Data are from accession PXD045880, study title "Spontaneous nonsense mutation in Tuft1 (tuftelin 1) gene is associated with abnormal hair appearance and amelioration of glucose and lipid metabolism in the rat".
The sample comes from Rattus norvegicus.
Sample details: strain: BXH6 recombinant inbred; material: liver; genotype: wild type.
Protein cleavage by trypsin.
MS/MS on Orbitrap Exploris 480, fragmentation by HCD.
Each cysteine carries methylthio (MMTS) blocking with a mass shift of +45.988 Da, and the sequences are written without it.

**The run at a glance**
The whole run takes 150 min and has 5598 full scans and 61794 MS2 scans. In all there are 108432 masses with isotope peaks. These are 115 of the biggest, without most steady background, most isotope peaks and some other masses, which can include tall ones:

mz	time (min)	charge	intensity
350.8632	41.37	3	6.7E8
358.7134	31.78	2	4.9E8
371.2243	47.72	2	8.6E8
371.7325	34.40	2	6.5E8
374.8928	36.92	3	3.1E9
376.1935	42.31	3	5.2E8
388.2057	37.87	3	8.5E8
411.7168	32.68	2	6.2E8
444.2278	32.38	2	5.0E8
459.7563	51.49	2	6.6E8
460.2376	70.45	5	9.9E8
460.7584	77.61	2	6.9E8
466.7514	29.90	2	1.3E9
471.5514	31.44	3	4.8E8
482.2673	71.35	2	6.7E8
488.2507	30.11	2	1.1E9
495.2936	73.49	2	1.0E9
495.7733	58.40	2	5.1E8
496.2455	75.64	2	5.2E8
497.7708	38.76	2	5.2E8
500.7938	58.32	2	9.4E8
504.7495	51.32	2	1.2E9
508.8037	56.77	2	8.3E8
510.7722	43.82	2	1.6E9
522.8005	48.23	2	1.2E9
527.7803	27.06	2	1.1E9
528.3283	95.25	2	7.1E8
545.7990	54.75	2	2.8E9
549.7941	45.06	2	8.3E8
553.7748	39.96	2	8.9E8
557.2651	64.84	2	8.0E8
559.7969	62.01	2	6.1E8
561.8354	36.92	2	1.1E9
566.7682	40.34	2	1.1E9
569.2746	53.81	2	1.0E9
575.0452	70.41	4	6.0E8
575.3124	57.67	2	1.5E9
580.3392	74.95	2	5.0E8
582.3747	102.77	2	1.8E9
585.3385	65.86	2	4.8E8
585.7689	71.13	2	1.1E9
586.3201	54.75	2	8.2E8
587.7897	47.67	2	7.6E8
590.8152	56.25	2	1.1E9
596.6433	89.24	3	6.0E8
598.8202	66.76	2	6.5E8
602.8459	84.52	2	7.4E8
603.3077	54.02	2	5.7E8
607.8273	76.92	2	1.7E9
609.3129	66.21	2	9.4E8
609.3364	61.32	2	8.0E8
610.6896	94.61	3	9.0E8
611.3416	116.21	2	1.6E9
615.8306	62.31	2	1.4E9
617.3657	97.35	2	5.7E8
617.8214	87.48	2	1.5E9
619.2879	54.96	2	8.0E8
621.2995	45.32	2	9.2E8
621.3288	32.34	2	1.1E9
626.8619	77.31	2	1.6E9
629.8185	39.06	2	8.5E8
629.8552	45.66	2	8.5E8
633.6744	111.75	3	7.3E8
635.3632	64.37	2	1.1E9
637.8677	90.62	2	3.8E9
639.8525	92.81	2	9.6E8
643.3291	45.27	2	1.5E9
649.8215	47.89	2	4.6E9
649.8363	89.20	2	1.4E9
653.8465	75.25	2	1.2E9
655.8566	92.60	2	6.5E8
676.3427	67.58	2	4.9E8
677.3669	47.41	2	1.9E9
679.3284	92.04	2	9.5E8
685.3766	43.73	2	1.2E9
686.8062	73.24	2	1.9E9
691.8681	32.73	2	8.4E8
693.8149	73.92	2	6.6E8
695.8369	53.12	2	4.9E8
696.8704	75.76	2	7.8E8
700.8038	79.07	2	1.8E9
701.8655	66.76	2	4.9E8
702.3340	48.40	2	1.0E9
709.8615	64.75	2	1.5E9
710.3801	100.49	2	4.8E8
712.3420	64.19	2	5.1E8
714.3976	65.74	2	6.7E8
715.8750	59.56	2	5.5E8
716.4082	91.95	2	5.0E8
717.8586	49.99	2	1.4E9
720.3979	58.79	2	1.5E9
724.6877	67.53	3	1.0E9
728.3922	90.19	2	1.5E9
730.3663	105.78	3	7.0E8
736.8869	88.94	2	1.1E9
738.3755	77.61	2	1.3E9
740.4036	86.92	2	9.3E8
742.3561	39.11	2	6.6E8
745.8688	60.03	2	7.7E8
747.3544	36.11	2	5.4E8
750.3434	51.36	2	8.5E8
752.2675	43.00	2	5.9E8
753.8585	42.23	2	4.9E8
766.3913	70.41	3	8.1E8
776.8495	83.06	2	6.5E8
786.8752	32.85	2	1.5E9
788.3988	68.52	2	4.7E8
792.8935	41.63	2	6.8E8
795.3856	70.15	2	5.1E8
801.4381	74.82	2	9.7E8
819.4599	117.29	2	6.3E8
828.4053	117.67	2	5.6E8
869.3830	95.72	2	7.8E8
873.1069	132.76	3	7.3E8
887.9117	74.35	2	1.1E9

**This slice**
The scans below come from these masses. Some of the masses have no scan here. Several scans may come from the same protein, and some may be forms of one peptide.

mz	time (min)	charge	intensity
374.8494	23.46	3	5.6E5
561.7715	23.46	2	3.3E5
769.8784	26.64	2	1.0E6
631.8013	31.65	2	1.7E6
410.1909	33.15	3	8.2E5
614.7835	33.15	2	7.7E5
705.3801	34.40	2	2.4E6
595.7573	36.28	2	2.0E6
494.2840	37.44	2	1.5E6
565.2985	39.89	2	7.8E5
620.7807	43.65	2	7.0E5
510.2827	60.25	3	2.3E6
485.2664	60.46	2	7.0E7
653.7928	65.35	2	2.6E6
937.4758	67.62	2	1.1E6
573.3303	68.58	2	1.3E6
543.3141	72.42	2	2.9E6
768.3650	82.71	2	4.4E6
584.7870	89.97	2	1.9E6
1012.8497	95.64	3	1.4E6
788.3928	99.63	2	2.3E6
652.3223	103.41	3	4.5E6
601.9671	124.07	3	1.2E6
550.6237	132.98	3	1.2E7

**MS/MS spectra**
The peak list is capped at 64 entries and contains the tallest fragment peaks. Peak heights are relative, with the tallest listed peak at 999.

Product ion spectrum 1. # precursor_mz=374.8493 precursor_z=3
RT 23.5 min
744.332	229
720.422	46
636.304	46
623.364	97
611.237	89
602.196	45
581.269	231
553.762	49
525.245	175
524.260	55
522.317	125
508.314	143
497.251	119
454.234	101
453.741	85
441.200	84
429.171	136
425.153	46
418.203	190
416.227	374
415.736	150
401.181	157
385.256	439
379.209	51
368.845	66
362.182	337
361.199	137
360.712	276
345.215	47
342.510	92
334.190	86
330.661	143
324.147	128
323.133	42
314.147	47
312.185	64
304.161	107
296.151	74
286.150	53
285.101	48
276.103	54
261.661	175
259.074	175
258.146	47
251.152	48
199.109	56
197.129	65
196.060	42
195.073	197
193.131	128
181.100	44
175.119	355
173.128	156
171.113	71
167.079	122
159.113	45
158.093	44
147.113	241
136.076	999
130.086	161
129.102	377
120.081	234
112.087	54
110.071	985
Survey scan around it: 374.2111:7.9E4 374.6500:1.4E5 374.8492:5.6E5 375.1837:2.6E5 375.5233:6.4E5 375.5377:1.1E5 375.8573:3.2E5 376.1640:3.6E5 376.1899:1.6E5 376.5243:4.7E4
ID: QLHYYNER
Confidence: 99%
Source protein: NBAS subunit of NRZ tethering complex (Nbas, F1M0U5)
Assignments:
175.119  y1
304.161  y2
418.203  y3
581.269  y4
744.332  y5
441.200  y6(2+)
379.209  b3
158.093  y1-17
286.150  y2-18
401.181  y3-17
361.199  b3-18
362.182  b3-17
524.260  b4-18
525.245  b4-17
368.845  precursor-18(3+)
251.152  int(LH)
110.071  immonium H
112.087  immonium R-17
136.076  immonium Y

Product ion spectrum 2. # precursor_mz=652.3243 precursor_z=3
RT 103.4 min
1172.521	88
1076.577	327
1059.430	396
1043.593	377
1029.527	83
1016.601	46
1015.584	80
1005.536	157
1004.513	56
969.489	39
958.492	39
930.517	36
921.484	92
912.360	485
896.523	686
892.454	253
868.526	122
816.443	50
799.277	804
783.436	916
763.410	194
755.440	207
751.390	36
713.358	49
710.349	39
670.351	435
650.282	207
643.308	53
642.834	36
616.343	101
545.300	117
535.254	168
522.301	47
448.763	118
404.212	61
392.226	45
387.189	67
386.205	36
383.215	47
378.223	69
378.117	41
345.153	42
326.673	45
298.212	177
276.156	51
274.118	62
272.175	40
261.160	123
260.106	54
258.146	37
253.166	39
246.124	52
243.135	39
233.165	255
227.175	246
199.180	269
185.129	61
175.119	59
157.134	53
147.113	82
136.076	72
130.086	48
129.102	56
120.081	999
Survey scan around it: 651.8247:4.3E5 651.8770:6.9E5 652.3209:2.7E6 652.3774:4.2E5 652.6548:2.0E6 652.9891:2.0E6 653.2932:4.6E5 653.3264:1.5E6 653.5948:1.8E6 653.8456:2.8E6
ID: IRPESSILFLCDMQEK
Confidence: 99%
Source protein: Isochorismatase domain containing 2A (Isoc2a, A0A8I6GL72)
Assignments:
147.113  y1
276.156  y2
404.212  y3
535.254  y4
650.282  y5
799.277  y6
912.360  y7
1059.430  y8
1172.521  y9
643.308  y10(2+)
670.351  b6
783.436  b7
392.226  b7(2+)
896.523  b8
448.763  b8(2+)
1043.593  b9
522.301  b9(2+)
129.102  y1-18
130.086  y1-17
258.146  y2-18
386.205  y3-18
387.189  y3-17
253.166  b2-17
175.119  b3-18(2+)
326.673  b6-18(2+)
383.215  b7-18(2+)
755.440  a7
868.526  a8
199.180  int(IL-28)
227.175  int(IL)
233.165  int(LF-28)
260.106  int(MQ)
261.160  int(LF)
378.117  int(LCD)
120.081  immonium F

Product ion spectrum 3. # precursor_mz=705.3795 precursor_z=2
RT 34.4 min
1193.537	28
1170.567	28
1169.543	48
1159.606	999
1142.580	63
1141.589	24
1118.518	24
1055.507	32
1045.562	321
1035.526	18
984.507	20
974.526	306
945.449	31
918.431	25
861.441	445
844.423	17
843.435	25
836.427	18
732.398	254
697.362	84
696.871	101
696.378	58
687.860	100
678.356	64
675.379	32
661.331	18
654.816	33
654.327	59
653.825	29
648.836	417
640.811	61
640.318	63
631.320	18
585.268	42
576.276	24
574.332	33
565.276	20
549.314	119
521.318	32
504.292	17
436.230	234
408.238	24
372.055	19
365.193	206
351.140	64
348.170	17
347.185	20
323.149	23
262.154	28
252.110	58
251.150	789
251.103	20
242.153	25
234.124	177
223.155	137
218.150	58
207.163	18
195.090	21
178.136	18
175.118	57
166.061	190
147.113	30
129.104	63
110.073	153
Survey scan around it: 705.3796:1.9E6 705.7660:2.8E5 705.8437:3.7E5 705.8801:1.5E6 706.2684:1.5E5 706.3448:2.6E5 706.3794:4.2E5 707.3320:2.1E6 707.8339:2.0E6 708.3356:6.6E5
ID: LHNAIEGTAQLSR
Confidence: 99%
Source protein: H/ACA ribonucleoprotein complex subunit DKC1 (Dkc1, P40615)
Assignments:
175.118  y1
574.332  y5
675.379  y6
732.398  y7
861.441  y8
974.526  y9
1045.562  y10
1159.606  y11
648.836  y12(2+)
251.150  b2
365.193  b3
436.230  b4
549.314  b5
678.356  b6
836.427  b8
1035.526  b10
843.435  y8-18
844.423  y8-17
1141.589  y11-18
1142.580  y11-17
640.318  y12-17(2+)
347.185  b3-18
348.170  b3-17
661.331  b6-17
223.155  a2
408.238  a4
521.318  a5
696.378  precursor-18(2+)
696.871  precursor-17(2+)
252.110  int(HN)
110.073  immonium H

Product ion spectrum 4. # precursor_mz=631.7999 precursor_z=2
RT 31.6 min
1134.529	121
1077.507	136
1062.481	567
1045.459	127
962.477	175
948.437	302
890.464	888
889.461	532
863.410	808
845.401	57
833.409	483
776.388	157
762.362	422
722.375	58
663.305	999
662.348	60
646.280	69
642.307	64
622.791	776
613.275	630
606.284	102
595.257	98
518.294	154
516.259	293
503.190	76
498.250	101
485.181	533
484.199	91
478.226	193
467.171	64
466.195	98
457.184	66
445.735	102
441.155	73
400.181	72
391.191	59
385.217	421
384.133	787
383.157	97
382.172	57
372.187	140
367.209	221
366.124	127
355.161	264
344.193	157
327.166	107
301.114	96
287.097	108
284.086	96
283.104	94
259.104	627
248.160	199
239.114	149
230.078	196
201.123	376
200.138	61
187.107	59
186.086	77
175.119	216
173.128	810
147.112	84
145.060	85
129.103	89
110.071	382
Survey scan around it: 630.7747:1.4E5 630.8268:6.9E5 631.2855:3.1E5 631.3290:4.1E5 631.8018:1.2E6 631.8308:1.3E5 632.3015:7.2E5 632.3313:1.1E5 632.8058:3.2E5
ID: SLNDGLGQSSER
Confidence: 99%
Source protein: Leucine-rich repeat flightless-interacting protein 1 (Lrrfip1, Q66HF9)
Assignments:
175.119  y1
391.191  y3
478.226  y4
606.284  y5
663.305  y6
776.388  y7
833.409  y8
948.437  y9
1062.481  y10
201.123  b2
646.280  y6-17
1045.459  y10-17
173.128  a2
622.791  precursor-18(2+)
287.097  int(NDG)
400.181  int(LNDG)

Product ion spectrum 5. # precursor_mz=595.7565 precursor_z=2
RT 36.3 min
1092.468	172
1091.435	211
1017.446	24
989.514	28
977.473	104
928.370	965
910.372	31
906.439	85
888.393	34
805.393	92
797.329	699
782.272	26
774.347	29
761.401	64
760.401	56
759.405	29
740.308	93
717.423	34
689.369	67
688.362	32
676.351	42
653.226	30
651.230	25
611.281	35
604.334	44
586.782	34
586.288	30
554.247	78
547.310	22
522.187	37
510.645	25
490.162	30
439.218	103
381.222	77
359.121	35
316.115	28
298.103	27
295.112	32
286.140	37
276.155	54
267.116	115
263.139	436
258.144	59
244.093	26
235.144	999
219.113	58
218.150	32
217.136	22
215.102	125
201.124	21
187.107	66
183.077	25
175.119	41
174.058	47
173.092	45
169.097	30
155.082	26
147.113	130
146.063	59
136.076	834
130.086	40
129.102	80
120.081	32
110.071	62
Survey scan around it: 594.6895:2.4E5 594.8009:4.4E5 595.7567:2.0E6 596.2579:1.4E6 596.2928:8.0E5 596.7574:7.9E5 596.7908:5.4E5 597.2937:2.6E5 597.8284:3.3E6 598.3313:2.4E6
ID: VYMGGEDYEK
Confidence: 99%
Source protein: Similar to indolethylamine N-methyltransferase, isoform CRA_a (Inmt, A6K0X3)
Assignments:
147.113  y1
276.155  y2
439.218  y3
554.247  y4
740.308  y6
797.329  y7
928.370  y8
1091.435  y9
263.139  b2
129.102  y1-18
130.086  y1-17
258.144  y2-18
235.144  a2
244.093  int(GGE)
267.116  int(YM-28)
295.112  int(YM)
359.121  int(GGED)
136.076  immonium Y

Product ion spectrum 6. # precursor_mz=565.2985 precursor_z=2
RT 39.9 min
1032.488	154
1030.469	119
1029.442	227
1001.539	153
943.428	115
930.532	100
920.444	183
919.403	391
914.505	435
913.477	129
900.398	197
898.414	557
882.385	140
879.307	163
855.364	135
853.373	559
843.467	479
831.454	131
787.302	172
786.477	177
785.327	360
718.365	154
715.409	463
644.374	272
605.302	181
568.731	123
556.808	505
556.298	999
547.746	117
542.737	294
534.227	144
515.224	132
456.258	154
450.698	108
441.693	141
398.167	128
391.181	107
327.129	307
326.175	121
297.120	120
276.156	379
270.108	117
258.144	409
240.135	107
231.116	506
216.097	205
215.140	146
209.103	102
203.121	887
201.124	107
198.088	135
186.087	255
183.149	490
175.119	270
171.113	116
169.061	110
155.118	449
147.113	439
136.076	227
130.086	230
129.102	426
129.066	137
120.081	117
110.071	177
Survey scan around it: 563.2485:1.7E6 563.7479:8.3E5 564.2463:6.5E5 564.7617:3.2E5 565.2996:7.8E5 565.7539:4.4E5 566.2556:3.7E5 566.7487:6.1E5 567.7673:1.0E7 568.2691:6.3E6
ID: QSAGAANELLR
Confidence: 90%
Source protein: NBAS subunit of NRZ tethering complex (Nbas, F1M0U5)
Assignments:
175.119  y1
644.374  y5
715.409  y6
843.467  y8
914.505  y9
1001.539  y10
216.097  b2
198.088  b2-18
270.108  b3-17
327.129  b4-17
398.167  b5-17
556.298  precursor-18(2+)

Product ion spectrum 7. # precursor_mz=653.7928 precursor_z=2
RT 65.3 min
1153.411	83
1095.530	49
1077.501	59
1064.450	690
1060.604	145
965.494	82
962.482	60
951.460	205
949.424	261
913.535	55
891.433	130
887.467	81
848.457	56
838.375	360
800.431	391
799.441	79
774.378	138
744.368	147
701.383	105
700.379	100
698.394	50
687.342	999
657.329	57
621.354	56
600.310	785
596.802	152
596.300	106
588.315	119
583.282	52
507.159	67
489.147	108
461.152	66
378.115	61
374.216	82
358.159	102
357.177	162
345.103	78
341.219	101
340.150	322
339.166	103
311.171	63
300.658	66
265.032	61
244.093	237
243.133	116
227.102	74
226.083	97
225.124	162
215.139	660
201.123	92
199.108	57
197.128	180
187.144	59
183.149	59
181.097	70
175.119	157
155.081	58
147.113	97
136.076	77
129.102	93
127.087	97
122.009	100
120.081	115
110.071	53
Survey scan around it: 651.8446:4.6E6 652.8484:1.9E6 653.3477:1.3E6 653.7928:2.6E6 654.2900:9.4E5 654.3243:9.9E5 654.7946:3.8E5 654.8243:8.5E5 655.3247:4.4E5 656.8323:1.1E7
ID: EIDCLSPEAQR
Confidence: 99%
Source protein: Leucine-rich repeat flightless-interacting protein 1 (Lrrfip1, Q66HF9)
Assignments:
175.119  y1
374.216  y3
600.310  y5
300.658  y5(2+)
687.342  y6
800.431  y7
949.424  y8
1064.450  y9
243.133  b2
358.159  b3
507.159  b4
583.282  y5-17
225.124  b2-18
340.150  b3-18
489.147  b4-18
215.139  a2
199.108  int(PE-28)
201.123  int(LS)
227.102  int(PE)
265.032  int(DC)
378.115  int(IDC)

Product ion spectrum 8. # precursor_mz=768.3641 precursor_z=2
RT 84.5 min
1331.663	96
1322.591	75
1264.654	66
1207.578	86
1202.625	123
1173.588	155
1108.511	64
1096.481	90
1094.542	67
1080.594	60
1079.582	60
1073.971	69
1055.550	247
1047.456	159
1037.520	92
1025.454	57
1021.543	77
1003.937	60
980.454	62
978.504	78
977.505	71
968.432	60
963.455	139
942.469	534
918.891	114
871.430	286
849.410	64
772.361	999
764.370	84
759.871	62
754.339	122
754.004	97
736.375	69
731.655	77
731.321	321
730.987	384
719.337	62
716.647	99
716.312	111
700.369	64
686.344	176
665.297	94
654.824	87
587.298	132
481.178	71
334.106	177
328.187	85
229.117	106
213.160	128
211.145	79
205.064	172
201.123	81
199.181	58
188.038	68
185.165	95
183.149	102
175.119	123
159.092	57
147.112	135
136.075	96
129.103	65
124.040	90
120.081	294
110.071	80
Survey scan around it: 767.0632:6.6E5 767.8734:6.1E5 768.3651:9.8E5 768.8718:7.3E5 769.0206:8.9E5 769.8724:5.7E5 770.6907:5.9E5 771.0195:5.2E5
ID: GM(+15.99)EFLAVPSSYYR
Confidence: 99%
Source protein: 4-hydroxyphenylpyruvate dioxygenase (Hpd, P32755)
Assignments:
175.119  y1
772.361  y6
871.430  y7
942.469  y8
1055.550  y9
1202.625  y10
1331.663  y11
205.064  b2
334.106  b3
481.178  b4
665.297  b6
764.370  b7
700.369  b7-64
736.375  a7
120.081  immonium F
136.075  immonium Y

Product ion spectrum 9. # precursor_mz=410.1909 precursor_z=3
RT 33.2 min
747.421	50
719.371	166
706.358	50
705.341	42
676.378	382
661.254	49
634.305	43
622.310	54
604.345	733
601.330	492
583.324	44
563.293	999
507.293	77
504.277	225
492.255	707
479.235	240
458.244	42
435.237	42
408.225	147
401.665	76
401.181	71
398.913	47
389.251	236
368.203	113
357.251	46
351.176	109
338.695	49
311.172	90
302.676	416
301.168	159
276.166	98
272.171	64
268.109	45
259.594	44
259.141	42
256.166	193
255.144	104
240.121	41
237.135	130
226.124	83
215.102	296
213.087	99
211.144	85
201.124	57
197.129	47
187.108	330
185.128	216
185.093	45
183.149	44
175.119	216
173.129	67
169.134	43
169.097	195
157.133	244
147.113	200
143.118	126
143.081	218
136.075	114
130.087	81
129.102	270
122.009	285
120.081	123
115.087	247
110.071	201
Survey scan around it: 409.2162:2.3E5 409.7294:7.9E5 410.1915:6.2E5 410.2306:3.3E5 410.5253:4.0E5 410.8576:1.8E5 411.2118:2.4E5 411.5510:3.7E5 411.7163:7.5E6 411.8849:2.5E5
ID: VHNQCPDITR
Confidence: 99%
Source protein: Carboxypeptidase N catalytic chain (Cpn1, Q9EQV8)
Assignments:
175.119  y1
276.166  y2
389.251  y3
504.277  y4
601.330  y5
301.168  y5(2+)
237.135  b2
351.176  b3
479.235  b4
240.121  b4(2+)
259.141  y2-17
583.324  y5-18
110.071  immonium H
Apparently also in the isolation window: AALAGYPR [z=2] - b2 143.081, b3 256.166, y2 272.171, y3 435.237, y4 492.255, y5 563.293, y6 676.378

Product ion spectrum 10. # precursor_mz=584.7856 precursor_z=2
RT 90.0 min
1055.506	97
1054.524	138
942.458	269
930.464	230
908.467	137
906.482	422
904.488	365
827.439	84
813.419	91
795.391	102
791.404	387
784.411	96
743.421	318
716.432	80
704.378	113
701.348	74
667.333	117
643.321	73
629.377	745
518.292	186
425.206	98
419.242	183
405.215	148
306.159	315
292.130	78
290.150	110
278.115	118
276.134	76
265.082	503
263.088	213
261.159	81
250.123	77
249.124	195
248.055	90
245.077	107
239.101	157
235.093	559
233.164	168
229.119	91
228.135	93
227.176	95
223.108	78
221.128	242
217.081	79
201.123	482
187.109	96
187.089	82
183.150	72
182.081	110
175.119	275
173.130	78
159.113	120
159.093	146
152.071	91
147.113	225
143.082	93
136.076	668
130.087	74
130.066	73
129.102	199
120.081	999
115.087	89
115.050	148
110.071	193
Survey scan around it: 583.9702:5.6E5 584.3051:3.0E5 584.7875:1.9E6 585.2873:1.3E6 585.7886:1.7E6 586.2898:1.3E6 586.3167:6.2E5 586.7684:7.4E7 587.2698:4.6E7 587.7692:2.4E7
ID: CIYNPLPFR
Confidence: 98%
Source protein: Stabilin-2 (Stab2, E0X583)
Assignments:
175.119  y1
419.242  y3
629.377  y5
743.421  y6
906.482  y7
263.088  b2
245.077  b2-18
235.093  a2
120.081  immonium F
136.076  immonium Y

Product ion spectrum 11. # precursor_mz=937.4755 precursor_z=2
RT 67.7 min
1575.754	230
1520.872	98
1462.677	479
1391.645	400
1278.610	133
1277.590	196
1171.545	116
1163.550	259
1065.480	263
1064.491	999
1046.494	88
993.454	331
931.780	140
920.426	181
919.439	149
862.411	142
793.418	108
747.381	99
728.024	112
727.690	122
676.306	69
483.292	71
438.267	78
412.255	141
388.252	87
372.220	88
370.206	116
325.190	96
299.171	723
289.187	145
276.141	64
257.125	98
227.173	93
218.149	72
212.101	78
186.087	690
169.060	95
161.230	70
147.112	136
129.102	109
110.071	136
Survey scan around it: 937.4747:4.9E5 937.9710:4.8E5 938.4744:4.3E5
ID: GQILANNVAMDETEVAAK
Confidence: 99%
Source protein: Stabilin-2 (Stab2, E0X583)
Assignments:
147.112  y1
218.149  y2
289.187  y3
388.252  y4
747.381  y7
862.411  y8
993.454  y9
1064.491  y10
1163.550  y11
1277.590  y12
1391.645  y13
1462.677  y14
1575.754  y15
186.087  b2
299.171  b3
412.255  b4
483.292  b5
129.102  y1-18
169.060  b2-17
793.418  b8-17
227.173  int(IL)

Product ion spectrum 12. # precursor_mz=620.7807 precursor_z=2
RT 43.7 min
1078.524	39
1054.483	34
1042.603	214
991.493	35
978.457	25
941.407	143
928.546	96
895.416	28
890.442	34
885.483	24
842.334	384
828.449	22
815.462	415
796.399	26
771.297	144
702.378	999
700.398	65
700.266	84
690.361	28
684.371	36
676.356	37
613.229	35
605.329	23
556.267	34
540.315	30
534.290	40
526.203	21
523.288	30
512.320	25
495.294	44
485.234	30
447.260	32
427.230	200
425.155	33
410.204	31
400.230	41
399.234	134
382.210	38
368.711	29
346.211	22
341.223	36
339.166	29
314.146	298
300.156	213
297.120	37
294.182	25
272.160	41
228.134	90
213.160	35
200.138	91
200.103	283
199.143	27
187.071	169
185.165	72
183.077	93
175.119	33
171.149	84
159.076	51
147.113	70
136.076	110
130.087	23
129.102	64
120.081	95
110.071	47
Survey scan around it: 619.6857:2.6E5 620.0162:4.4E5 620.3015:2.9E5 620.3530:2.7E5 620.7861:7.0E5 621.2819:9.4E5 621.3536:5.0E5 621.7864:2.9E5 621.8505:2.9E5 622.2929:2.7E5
ID: GELVAASSTCEK
Confidence: 99%
Source protein: Microtubule-associated tumor suppressor 1 homolog (Mtus1, Q6IMY1)
Assignments:
147.113  y1
425.155  y3
526.203  y4
613.229  y5
700.266  y6
771.297  y7
842.334  y8
941.407  y9
1054.483  y10
187.071  b2
300.156  b3
129.102  y1-18
130.087  y1-17
523.288  b6-18
159.076  a2
272.160  a3

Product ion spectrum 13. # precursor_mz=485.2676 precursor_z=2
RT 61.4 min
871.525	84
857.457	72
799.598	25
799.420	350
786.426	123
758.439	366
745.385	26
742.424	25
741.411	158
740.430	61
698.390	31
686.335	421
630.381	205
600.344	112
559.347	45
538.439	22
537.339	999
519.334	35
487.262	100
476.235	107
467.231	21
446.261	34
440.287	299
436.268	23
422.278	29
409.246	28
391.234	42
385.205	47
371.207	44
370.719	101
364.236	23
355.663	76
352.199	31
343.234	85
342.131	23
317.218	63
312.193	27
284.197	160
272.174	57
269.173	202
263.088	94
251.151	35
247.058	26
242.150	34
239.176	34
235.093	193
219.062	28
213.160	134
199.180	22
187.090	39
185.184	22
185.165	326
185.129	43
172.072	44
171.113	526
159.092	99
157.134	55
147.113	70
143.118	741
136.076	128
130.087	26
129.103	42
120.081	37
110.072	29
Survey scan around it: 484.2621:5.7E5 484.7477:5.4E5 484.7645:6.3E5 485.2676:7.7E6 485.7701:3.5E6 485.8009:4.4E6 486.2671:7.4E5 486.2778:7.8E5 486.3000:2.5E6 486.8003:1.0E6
ID: AVLCPPPVK
Confidence: 99%
Source protein: Ras-related C3 botulinum toxin substrate 1 (Rac1, Q6RUV5)
Assignments:
147.113  y1
343.234  y3
440.287  y4
537.339  y5
269.173  y5(2+)
686.335  y6
799.420  y7
171.113  b2
284.197  b3
129.103  y1-18
130.087  y1-17
422.278  y4-18
143.118  a2
219.062  int(CP-28)
235.093  int(LC-28)
247.058  int(CP)
263.088  int(LC)
391.234  int(PPPV)
Apparently also in the isolation window: VLQALEGLK [z=2] - b2 213.160, y3 317.218, y4 446.261, y5 559.347, y6 630.381, y7 758.439, y8 871.525

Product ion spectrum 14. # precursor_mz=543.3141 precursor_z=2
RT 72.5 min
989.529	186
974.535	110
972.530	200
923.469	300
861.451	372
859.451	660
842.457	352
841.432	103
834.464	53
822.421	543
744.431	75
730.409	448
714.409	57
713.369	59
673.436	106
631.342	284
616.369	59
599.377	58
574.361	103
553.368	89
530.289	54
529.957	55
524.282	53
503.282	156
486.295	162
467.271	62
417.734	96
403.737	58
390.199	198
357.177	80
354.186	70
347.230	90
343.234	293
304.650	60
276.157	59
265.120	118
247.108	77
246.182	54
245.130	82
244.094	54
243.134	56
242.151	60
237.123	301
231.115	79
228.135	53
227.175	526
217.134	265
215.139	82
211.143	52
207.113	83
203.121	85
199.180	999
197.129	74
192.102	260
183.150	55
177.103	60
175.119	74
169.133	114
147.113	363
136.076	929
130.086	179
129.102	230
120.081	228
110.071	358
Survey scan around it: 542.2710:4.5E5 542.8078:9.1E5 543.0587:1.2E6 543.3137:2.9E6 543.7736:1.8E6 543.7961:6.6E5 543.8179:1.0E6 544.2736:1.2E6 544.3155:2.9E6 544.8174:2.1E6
ID: LLENLLNEK
Confidence: 99%
Source protein: Microtubule-associated tumor suppressor 1 homolog (Mtus1, Q6IMY1)
Assignments:
147.113  y1
276.157  y2
390.199  y3
503.282  y4
616.369  y5
730.409  y6
859.451  y7
972.530  y8
227.175  b2
129.102  y1-18
130.086  y1-17
841.432  y7-18
199.180  a2
357.177  int(LEN)

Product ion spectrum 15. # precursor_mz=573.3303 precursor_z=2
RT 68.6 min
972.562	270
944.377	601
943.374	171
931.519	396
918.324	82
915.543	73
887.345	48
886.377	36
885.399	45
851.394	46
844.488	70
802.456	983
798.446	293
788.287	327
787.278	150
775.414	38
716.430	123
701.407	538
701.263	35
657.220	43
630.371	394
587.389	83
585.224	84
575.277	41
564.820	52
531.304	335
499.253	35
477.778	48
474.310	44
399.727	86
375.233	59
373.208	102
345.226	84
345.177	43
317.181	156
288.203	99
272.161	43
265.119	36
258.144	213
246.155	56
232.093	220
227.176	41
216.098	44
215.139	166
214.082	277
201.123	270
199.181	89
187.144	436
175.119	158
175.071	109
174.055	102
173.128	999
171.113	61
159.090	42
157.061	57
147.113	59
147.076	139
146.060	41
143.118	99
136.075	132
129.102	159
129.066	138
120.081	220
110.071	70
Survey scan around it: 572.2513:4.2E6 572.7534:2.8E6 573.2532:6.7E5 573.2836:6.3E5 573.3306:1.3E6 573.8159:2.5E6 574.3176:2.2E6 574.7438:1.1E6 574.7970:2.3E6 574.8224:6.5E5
ID: TLSQELVSLR
Confidence: 99%
Source protein: Microtubule-associated tumor suppressor 1 homolog (Mtus1, Q6IMY1)
Assignments:
175.119  y1
288.203  y2
375.233  y3
587.389  y5
716.430  y6
844.488  y7
931.519  y8
215.139  b2
187.144  a2
564.820  precursor-17(2+)
Apparently also in the isolation window: SSGLTAVWVAR [z=2] - b2 175.071, b3 232.093, y2 246.155, b4 345.177, y3 345.226, y4 531.304, y5 630.371, y6 701.407, y7 802.456, y8 915.543, y9 972.562

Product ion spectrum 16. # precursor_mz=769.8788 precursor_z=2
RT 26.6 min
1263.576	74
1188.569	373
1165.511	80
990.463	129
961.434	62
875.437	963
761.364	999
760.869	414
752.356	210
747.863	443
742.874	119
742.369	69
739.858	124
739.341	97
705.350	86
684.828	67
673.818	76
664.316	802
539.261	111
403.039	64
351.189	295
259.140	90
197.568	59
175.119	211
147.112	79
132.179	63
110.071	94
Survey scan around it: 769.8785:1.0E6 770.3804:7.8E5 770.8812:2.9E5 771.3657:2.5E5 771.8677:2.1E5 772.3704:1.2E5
ID: HGRPTDGTPASWTR
Confidence: 90%
Source protein: H/ACA ribonucleoprotein complex subunit DKC1 (Dkc1, P40615)
Assignments:
175.119  y1
875.437  y8
1188.569  y11
351.189  b3
664.316  b6
990.463  b10
539.261  b11(2+)
1263.576  b12
259.140  y2-17
673.818  b13-18(2+)
760.869  precursor-18(2+)
761.364  precursor-17(2+)
110.071  immonium H

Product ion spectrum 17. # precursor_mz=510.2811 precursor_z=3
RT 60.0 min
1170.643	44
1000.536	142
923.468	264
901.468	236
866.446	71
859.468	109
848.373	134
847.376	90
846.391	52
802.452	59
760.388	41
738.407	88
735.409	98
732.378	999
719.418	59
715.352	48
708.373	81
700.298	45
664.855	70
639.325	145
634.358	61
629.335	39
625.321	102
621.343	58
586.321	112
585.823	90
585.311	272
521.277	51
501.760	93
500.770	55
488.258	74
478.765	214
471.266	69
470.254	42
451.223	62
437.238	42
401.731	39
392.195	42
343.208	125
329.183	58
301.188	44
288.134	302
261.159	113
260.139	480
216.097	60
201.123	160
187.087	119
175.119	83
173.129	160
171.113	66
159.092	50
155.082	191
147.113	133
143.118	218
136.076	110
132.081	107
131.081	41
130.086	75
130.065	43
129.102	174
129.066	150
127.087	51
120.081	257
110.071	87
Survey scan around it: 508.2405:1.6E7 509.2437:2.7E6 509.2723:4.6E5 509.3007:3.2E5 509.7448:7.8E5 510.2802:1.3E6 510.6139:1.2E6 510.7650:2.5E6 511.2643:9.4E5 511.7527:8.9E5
ID: LSSAGLVYLHFGHK
Confidence: 99%
Source protein: MYG1 exonuclease (Myg1, Q641W2)
Assignments:
147.113  y1
488.258  y4
625.321  y5
738.407  y6
901.468  y7
1000.536  y8
500.770  y8(2+)
1170.643  y10
585.823  y10(2+)
621.343  y11(2+)
664.855  y12(2+)
708.373  y13(2+)
201.123  b2
129.102  y1-18
130.086  y1-17
470.254  y4-18
173.129  a2
216.097  int(SAG)
329.183  int(SAGL)
110.071  immonium H
120.081  immonium F
136.076  immonium Y
586.321  y10(2+)+i

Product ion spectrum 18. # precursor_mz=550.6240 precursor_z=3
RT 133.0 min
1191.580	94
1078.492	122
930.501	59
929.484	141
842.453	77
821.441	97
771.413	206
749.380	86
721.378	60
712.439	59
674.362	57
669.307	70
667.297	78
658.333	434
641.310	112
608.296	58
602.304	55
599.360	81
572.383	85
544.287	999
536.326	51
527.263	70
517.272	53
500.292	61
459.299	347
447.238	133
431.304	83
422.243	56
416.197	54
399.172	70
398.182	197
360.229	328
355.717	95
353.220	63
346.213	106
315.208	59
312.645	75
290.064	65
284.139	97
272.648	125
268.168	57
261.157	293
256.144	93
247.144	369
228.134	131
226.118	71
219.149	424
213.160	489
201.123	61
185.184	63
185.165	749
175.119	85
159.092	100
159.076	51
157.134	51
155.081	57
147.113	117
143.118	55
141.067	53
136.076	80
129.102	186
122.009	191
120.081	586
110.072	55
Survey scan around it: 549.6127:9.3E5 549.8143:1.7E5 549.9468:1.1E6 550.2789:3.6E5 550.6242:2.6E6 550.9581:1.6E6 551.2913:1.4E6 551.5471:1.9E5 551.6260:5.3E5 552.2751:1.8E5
ID: IVFVLCSALNPWNK
Confidence: 99%
Source protein: 4-hydroxyphenylpyruvate dioxygenase (Hpd, P32755)
Assignments:
147.113  y1
261.157  y2
447.238  y3
544.287  y4
272.648  y4(2+)
658.333  y5
771.413  y6
842.453  y7
929.484  y8
1078.492  y9
1191.580  y10
213.160  b2
360.229  b3
459.299  b4
572.383  b5
721.378  b6
129.102  y1-18
527.263  y4-17
641.310  y5-17
185.165  a2
431.304  a4
141.067  int(SA-18)
159.076  int(SA)
219.149  int(VF-28)
228.134  int(LN)
247.144  int(VF)
256.144  int(PW-28)
284.139  int(PW)
346.213  int(VFV)
398.182  int(NPW)
120.081  immonium F
159.092  immonium W

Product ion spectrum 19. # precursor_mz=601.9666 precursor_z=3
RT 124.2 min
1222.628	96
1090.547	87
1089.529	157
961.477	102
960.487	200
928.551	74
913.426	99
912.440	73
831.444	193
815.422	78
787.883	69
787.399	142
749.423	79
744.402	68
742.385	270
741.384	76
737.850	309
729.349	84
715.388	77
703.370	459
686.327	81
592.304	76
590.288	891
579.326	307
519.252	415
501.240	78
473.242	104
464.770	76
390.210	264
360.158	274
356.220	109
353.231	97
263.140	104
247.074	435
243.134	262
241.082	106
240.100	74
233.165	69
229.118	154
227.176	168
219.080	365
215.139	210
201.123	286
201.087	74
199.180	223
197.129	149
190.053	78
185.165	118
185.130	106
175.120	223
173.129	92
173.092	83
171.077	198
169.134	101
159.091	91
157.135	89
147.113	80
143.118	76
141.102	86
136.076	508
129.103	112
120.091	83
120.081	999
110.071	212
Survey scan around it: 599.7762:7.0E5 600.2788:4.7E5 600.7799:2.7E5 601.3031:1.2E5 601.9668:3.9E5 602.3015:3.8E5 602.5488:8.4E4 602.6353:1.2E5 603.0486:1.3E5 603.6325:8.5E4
ID: DMLLELEEQLAESQR
Confidence: 99%
Source protein: Leucine-rich repeat flightless-interacting protein 1 (Lrrfip1, Q66HF9)
Assignments:
175.120  y1
390.210  y3
519.252  y4
590.288  y5
703.370  y6
831.444  y7
960.487  y8
1089.529  y9
247.074  b2
360.158  b3
473.242  b4
501.240  y4-18
219.080  a2
356.220  int(LLE)

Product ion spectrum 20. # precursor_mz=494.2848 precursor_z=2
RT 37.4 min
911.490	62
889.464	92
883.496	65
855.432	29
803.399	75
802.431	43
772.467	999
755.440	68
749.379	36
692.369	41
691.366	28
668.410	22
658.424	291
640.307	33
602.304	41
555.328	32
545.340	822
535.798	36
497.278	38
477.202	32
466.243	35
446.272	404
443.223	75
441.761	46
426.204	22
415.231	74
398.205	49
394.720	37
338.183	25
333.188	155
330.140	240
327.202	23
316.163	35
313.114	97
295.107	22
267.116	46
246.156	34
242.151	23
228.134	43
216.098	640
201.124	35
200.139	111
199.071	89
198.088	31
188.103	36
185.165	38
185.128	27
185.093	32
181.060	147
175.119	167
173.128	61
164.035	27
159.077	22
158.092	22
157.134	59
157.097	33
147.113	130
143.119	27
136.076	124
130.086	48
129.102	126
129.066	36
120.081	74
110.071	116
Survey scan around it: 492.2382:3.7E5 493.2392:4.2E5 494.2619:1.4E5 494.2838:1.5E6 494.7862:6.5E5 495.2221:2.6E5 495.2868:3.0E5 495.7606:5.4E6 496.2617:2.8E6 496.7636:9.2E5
ID: SQNIVLSAR
Confidence: 99%
Source protein: NBAS subunit of NRZ tethering complex (Nbas, F1M0U5)
Assignments:
175.119  y1
246.156  y2
333.188  y3
446.272  y4
545.340  y5
658.424  y6
772.467  y7
216.098  b2
330.140  b3
443.223  b4
158.092  y1-17
316.163  y3-17
755.440  y7-17
883.496  y8-17
441.761  y8-18(2+)
198.088  b2-18
199.071  b2-17
313.114  b3-17
188.103  a2
415.231  a4
159.077  int(SA)
173.128  int(LS-28)
200.139  int(NI-28)
201.124  int(LS)
228.134  int(NI)
327.202  int(NIV)

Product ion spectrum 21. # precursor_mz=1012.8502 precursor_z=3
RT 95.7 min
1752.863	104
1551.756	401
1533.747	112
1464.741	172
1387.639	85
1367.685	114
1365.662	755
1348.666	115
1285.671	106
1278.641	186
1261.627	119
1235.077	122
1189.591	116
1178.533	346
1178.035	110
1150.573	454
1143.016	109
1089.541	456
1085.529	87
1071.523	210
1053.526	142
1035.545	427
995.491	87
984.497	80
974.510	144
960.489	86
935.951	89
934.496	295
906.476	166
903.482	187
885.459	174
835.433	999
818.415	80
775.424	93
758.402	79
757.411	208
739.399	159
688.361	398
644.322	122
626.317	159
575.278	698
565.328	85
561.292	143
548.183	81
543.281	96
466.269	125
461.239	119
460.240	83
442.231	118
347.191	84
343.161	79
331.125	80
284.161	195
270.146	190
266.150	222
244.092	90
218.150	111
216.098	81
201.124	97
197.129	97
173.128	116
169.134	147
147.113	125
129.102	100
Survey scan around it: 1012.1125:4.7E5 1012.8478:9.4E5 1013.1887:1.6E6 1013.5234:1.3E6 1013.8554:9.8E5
ID: VTTSATTLQGEPVSISVSQDTVFINNEAK
Confidence: 99%
Source protein: Stabilin-2 (Stab2, E0X583)
Assignments:
147.113  y1
218.150  y2
347.191  y3
461.239  y4
575.278  y5
688.361  y6
835.433  y7
934.496  y8
1035.545  y9
1150.573  y10
1278.641  y11
1365.662  y12
1464.741  y13
1551.756  y14
974.510  y18(2+)
201.124  b2
460.240  b5
561.292  b6
775.424  b8
903.482  b9
960.489  b10
1089.541  b11
1285.671  b13
129.102  y1-18
818.415  y7-17
1261.627  y11-17
1533.747  y14-18
284.161  b3-18
442.231  b5-18
543.281  b6-18
644.322  b7-18
757.411  b8-18
885.459  b9-18
1071.523  b11-18
173.128  a2
169.134  int(PV-28)
197.129  int(PV)
216.098  int(SQ)
244.092  int(QD)
331.125  int(SQD)

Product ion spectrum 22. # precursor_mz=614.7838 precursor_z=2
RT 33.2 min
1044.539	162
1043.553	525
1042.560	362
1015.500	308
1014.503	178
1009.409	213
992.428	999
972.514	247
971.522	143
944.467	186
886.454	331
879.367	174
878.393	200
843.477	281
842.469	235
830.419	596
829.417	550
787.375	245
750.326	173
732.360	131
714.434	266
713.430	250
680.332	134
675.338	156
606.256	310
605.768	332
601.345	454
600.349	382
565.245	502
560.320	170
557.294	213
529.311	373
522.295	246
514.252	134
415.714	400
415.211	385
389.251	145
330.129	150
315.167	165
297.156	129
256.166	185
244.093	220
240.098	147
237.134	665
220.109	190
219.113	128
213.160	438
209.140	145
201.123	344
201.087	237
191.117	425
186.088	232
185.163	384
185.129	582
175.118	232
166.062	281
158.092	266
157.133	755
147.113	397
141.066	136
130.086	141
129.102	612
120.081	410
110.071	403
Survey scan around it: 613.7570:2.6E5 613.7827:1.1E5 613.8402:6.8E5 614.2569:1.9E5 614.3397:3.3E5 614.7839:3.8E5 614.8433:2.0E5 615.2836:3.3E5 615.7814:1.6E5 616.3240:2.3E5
Same neutral mass as scan 9, in a different charge state and at about the same time. Shared peaks include that scan's b2, y1 and y3.
ID: VHNQCPDITR
Confidence: 99%
Source protein: Carboxypeptidase N catalytic chain (Cpn1, Q9EQV8)
Assignments:
175.118  y1
389.251  y3
750.326  y6
878.393  y7
992.428  y8
565.245  y9(2+)
237.134  b2
158.092  y1-17
209.140  a2
110.071  immonium H

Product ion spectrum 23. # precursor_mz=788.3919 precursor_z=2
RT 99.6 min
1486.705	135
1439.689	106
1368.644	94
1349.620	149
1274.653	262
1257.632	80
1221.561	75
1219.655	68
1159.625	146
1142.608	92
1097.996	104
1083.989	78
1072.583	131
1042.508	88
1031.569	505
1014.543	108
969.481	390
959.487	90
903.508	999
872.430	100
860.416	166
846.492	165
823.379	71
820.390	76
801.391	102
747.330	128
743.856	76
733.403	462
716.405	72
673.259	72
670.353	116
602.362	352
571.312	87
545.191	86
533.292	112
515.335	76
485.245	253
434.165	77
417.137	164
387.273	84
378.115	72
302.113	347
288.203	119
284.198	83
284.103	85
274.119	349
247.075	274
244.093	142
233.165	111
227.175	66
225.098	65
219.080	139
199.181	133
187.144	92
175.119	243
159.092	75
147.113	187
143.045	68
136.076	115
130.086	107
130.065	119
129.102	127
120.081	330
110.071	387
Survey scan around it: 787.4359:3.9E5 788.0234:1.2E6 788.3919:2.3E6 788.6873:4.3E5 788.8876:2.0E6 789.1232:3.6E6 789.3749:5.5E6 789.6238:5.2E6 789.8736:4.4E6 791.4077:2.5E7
ID: DWDQQGLMSQVLR
Confidence: 90%
Source protein: Stabilin-2 (Stab2, E0X583)
Assignments:
175.119  y1
288.203  y2
387.273  y3
515.335  y4
602.362  y5
733.403  y6
846.492  y7
903.508  y8
1031.569  y9
1159.625  y10
1274.653  y11
302.113  b2
417.137  b3
673.259  b5
1014.543  y9-17
1142.608  y10-17
571.312  y10-18(2+)
1257.632  y11-17
284.103  b2-18
274.119  a2
219.080  int(MS)
244.093  int(DQ)
159.092  immonium W

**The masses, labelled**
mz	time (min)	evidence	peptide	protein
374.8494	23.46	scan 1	QLHYYNER	Nbas
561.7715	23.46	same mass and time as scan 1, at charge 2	QLHYYNER	Nbas
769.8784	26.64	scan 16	HGRPTDGTPASWTR	Dkc1
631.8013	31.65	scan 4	SLNDGLGQSSER	Lrrfip1
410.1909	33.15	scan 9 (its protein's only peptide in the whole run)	VHNQCPDITR	Cpn1 (rests on one peptide)
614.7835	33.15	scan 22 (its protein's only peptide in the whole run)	VHNQCPDITR	Cpn1 (rests on one peptide)
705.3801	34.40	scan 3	LHNAIEGTAQLSR	Dkc1
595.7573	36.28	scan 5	VYMGGEDYEK	Inmt
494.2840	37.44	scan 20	SQNIVLSAR	Nbas
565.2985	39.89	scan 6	QSAGAANELLR	Nbas
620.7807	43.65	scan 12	GELVAASSTCEK	Mtus1
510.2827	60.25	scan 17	LSSAGLVYLHFGHK	Myg1
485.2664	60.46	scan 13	AVLCPPPVK	Rac1
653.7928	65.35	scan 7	EIDCLSPEAQR	Lrrfip1
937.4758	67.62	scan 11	GQILANNVAMDETEVAAK	Stab2
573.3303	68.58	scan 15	TLSQELVSLR	Mtus1
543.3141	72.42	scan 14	LLENLLNEK	Mtus1
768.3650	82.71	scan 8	GM(+15.99)EFLAVPSSYYR	Hpd
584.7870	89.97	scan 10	CIYNPLPFR	Stab2
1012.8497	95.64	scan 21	VTTSATTLQGEPVSISVSQDTVFINNEAK	Stab2
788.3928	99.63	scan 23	DWDQQGLMSQVLR	Stab2
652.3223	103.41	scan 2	IRPESSILFLCDMQEK	Isoc2a
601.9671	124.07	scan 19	DMLLELEEQLAESQR	Lrrfip1
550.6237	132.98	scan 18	IVFVLCSALNPWNK	Hpd

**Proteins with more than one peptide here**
- Scans 1, 6 and 20: 3 peptides of NBAS subunit of NRZ tethering complex (Nbas, F1M0U5). These scans cover residues 756-764, 979-989 and 1653-1660 of its 2393 residues.
- Scans 3 and 16: 2 peptides of H/ACA ribonucleoprotein complex subunit DKC1 (Dkc1, P40615). These scans cover residues 160-172 and 402-415 of its 509 residues.
- Scans 4, 7 and 19: 3 peptides of Leucine-rich repeat flightless-interacting protein 1 (Lrrfip1, Q66HF9). These scans cover residues 11-21, 141-155 and 458-469 of its 738 residues.
- Scans 8 and 18: 2 peptides of 4-hydroxyphenylpyruvate dioxygenase (Hpd, P32755). These scans cover residues 67-80 and 285-297 of its 393 residues.
- Scans 10, 11, 21 and 23: 4 peptides of Stabilin-2 (Stab2, E0X583). These scans cover residues 628-645, 1634-1646, 1662-1690 and 1910-1918 of its 2539 residues.
- Scans 12, 14 and 15: 3 peptides of Microtubule-associated tumor suppressor 1 homolog (Mtus1, Q6IMY1). These scans cover residues 122-143 and 253-261 of its 440 residues.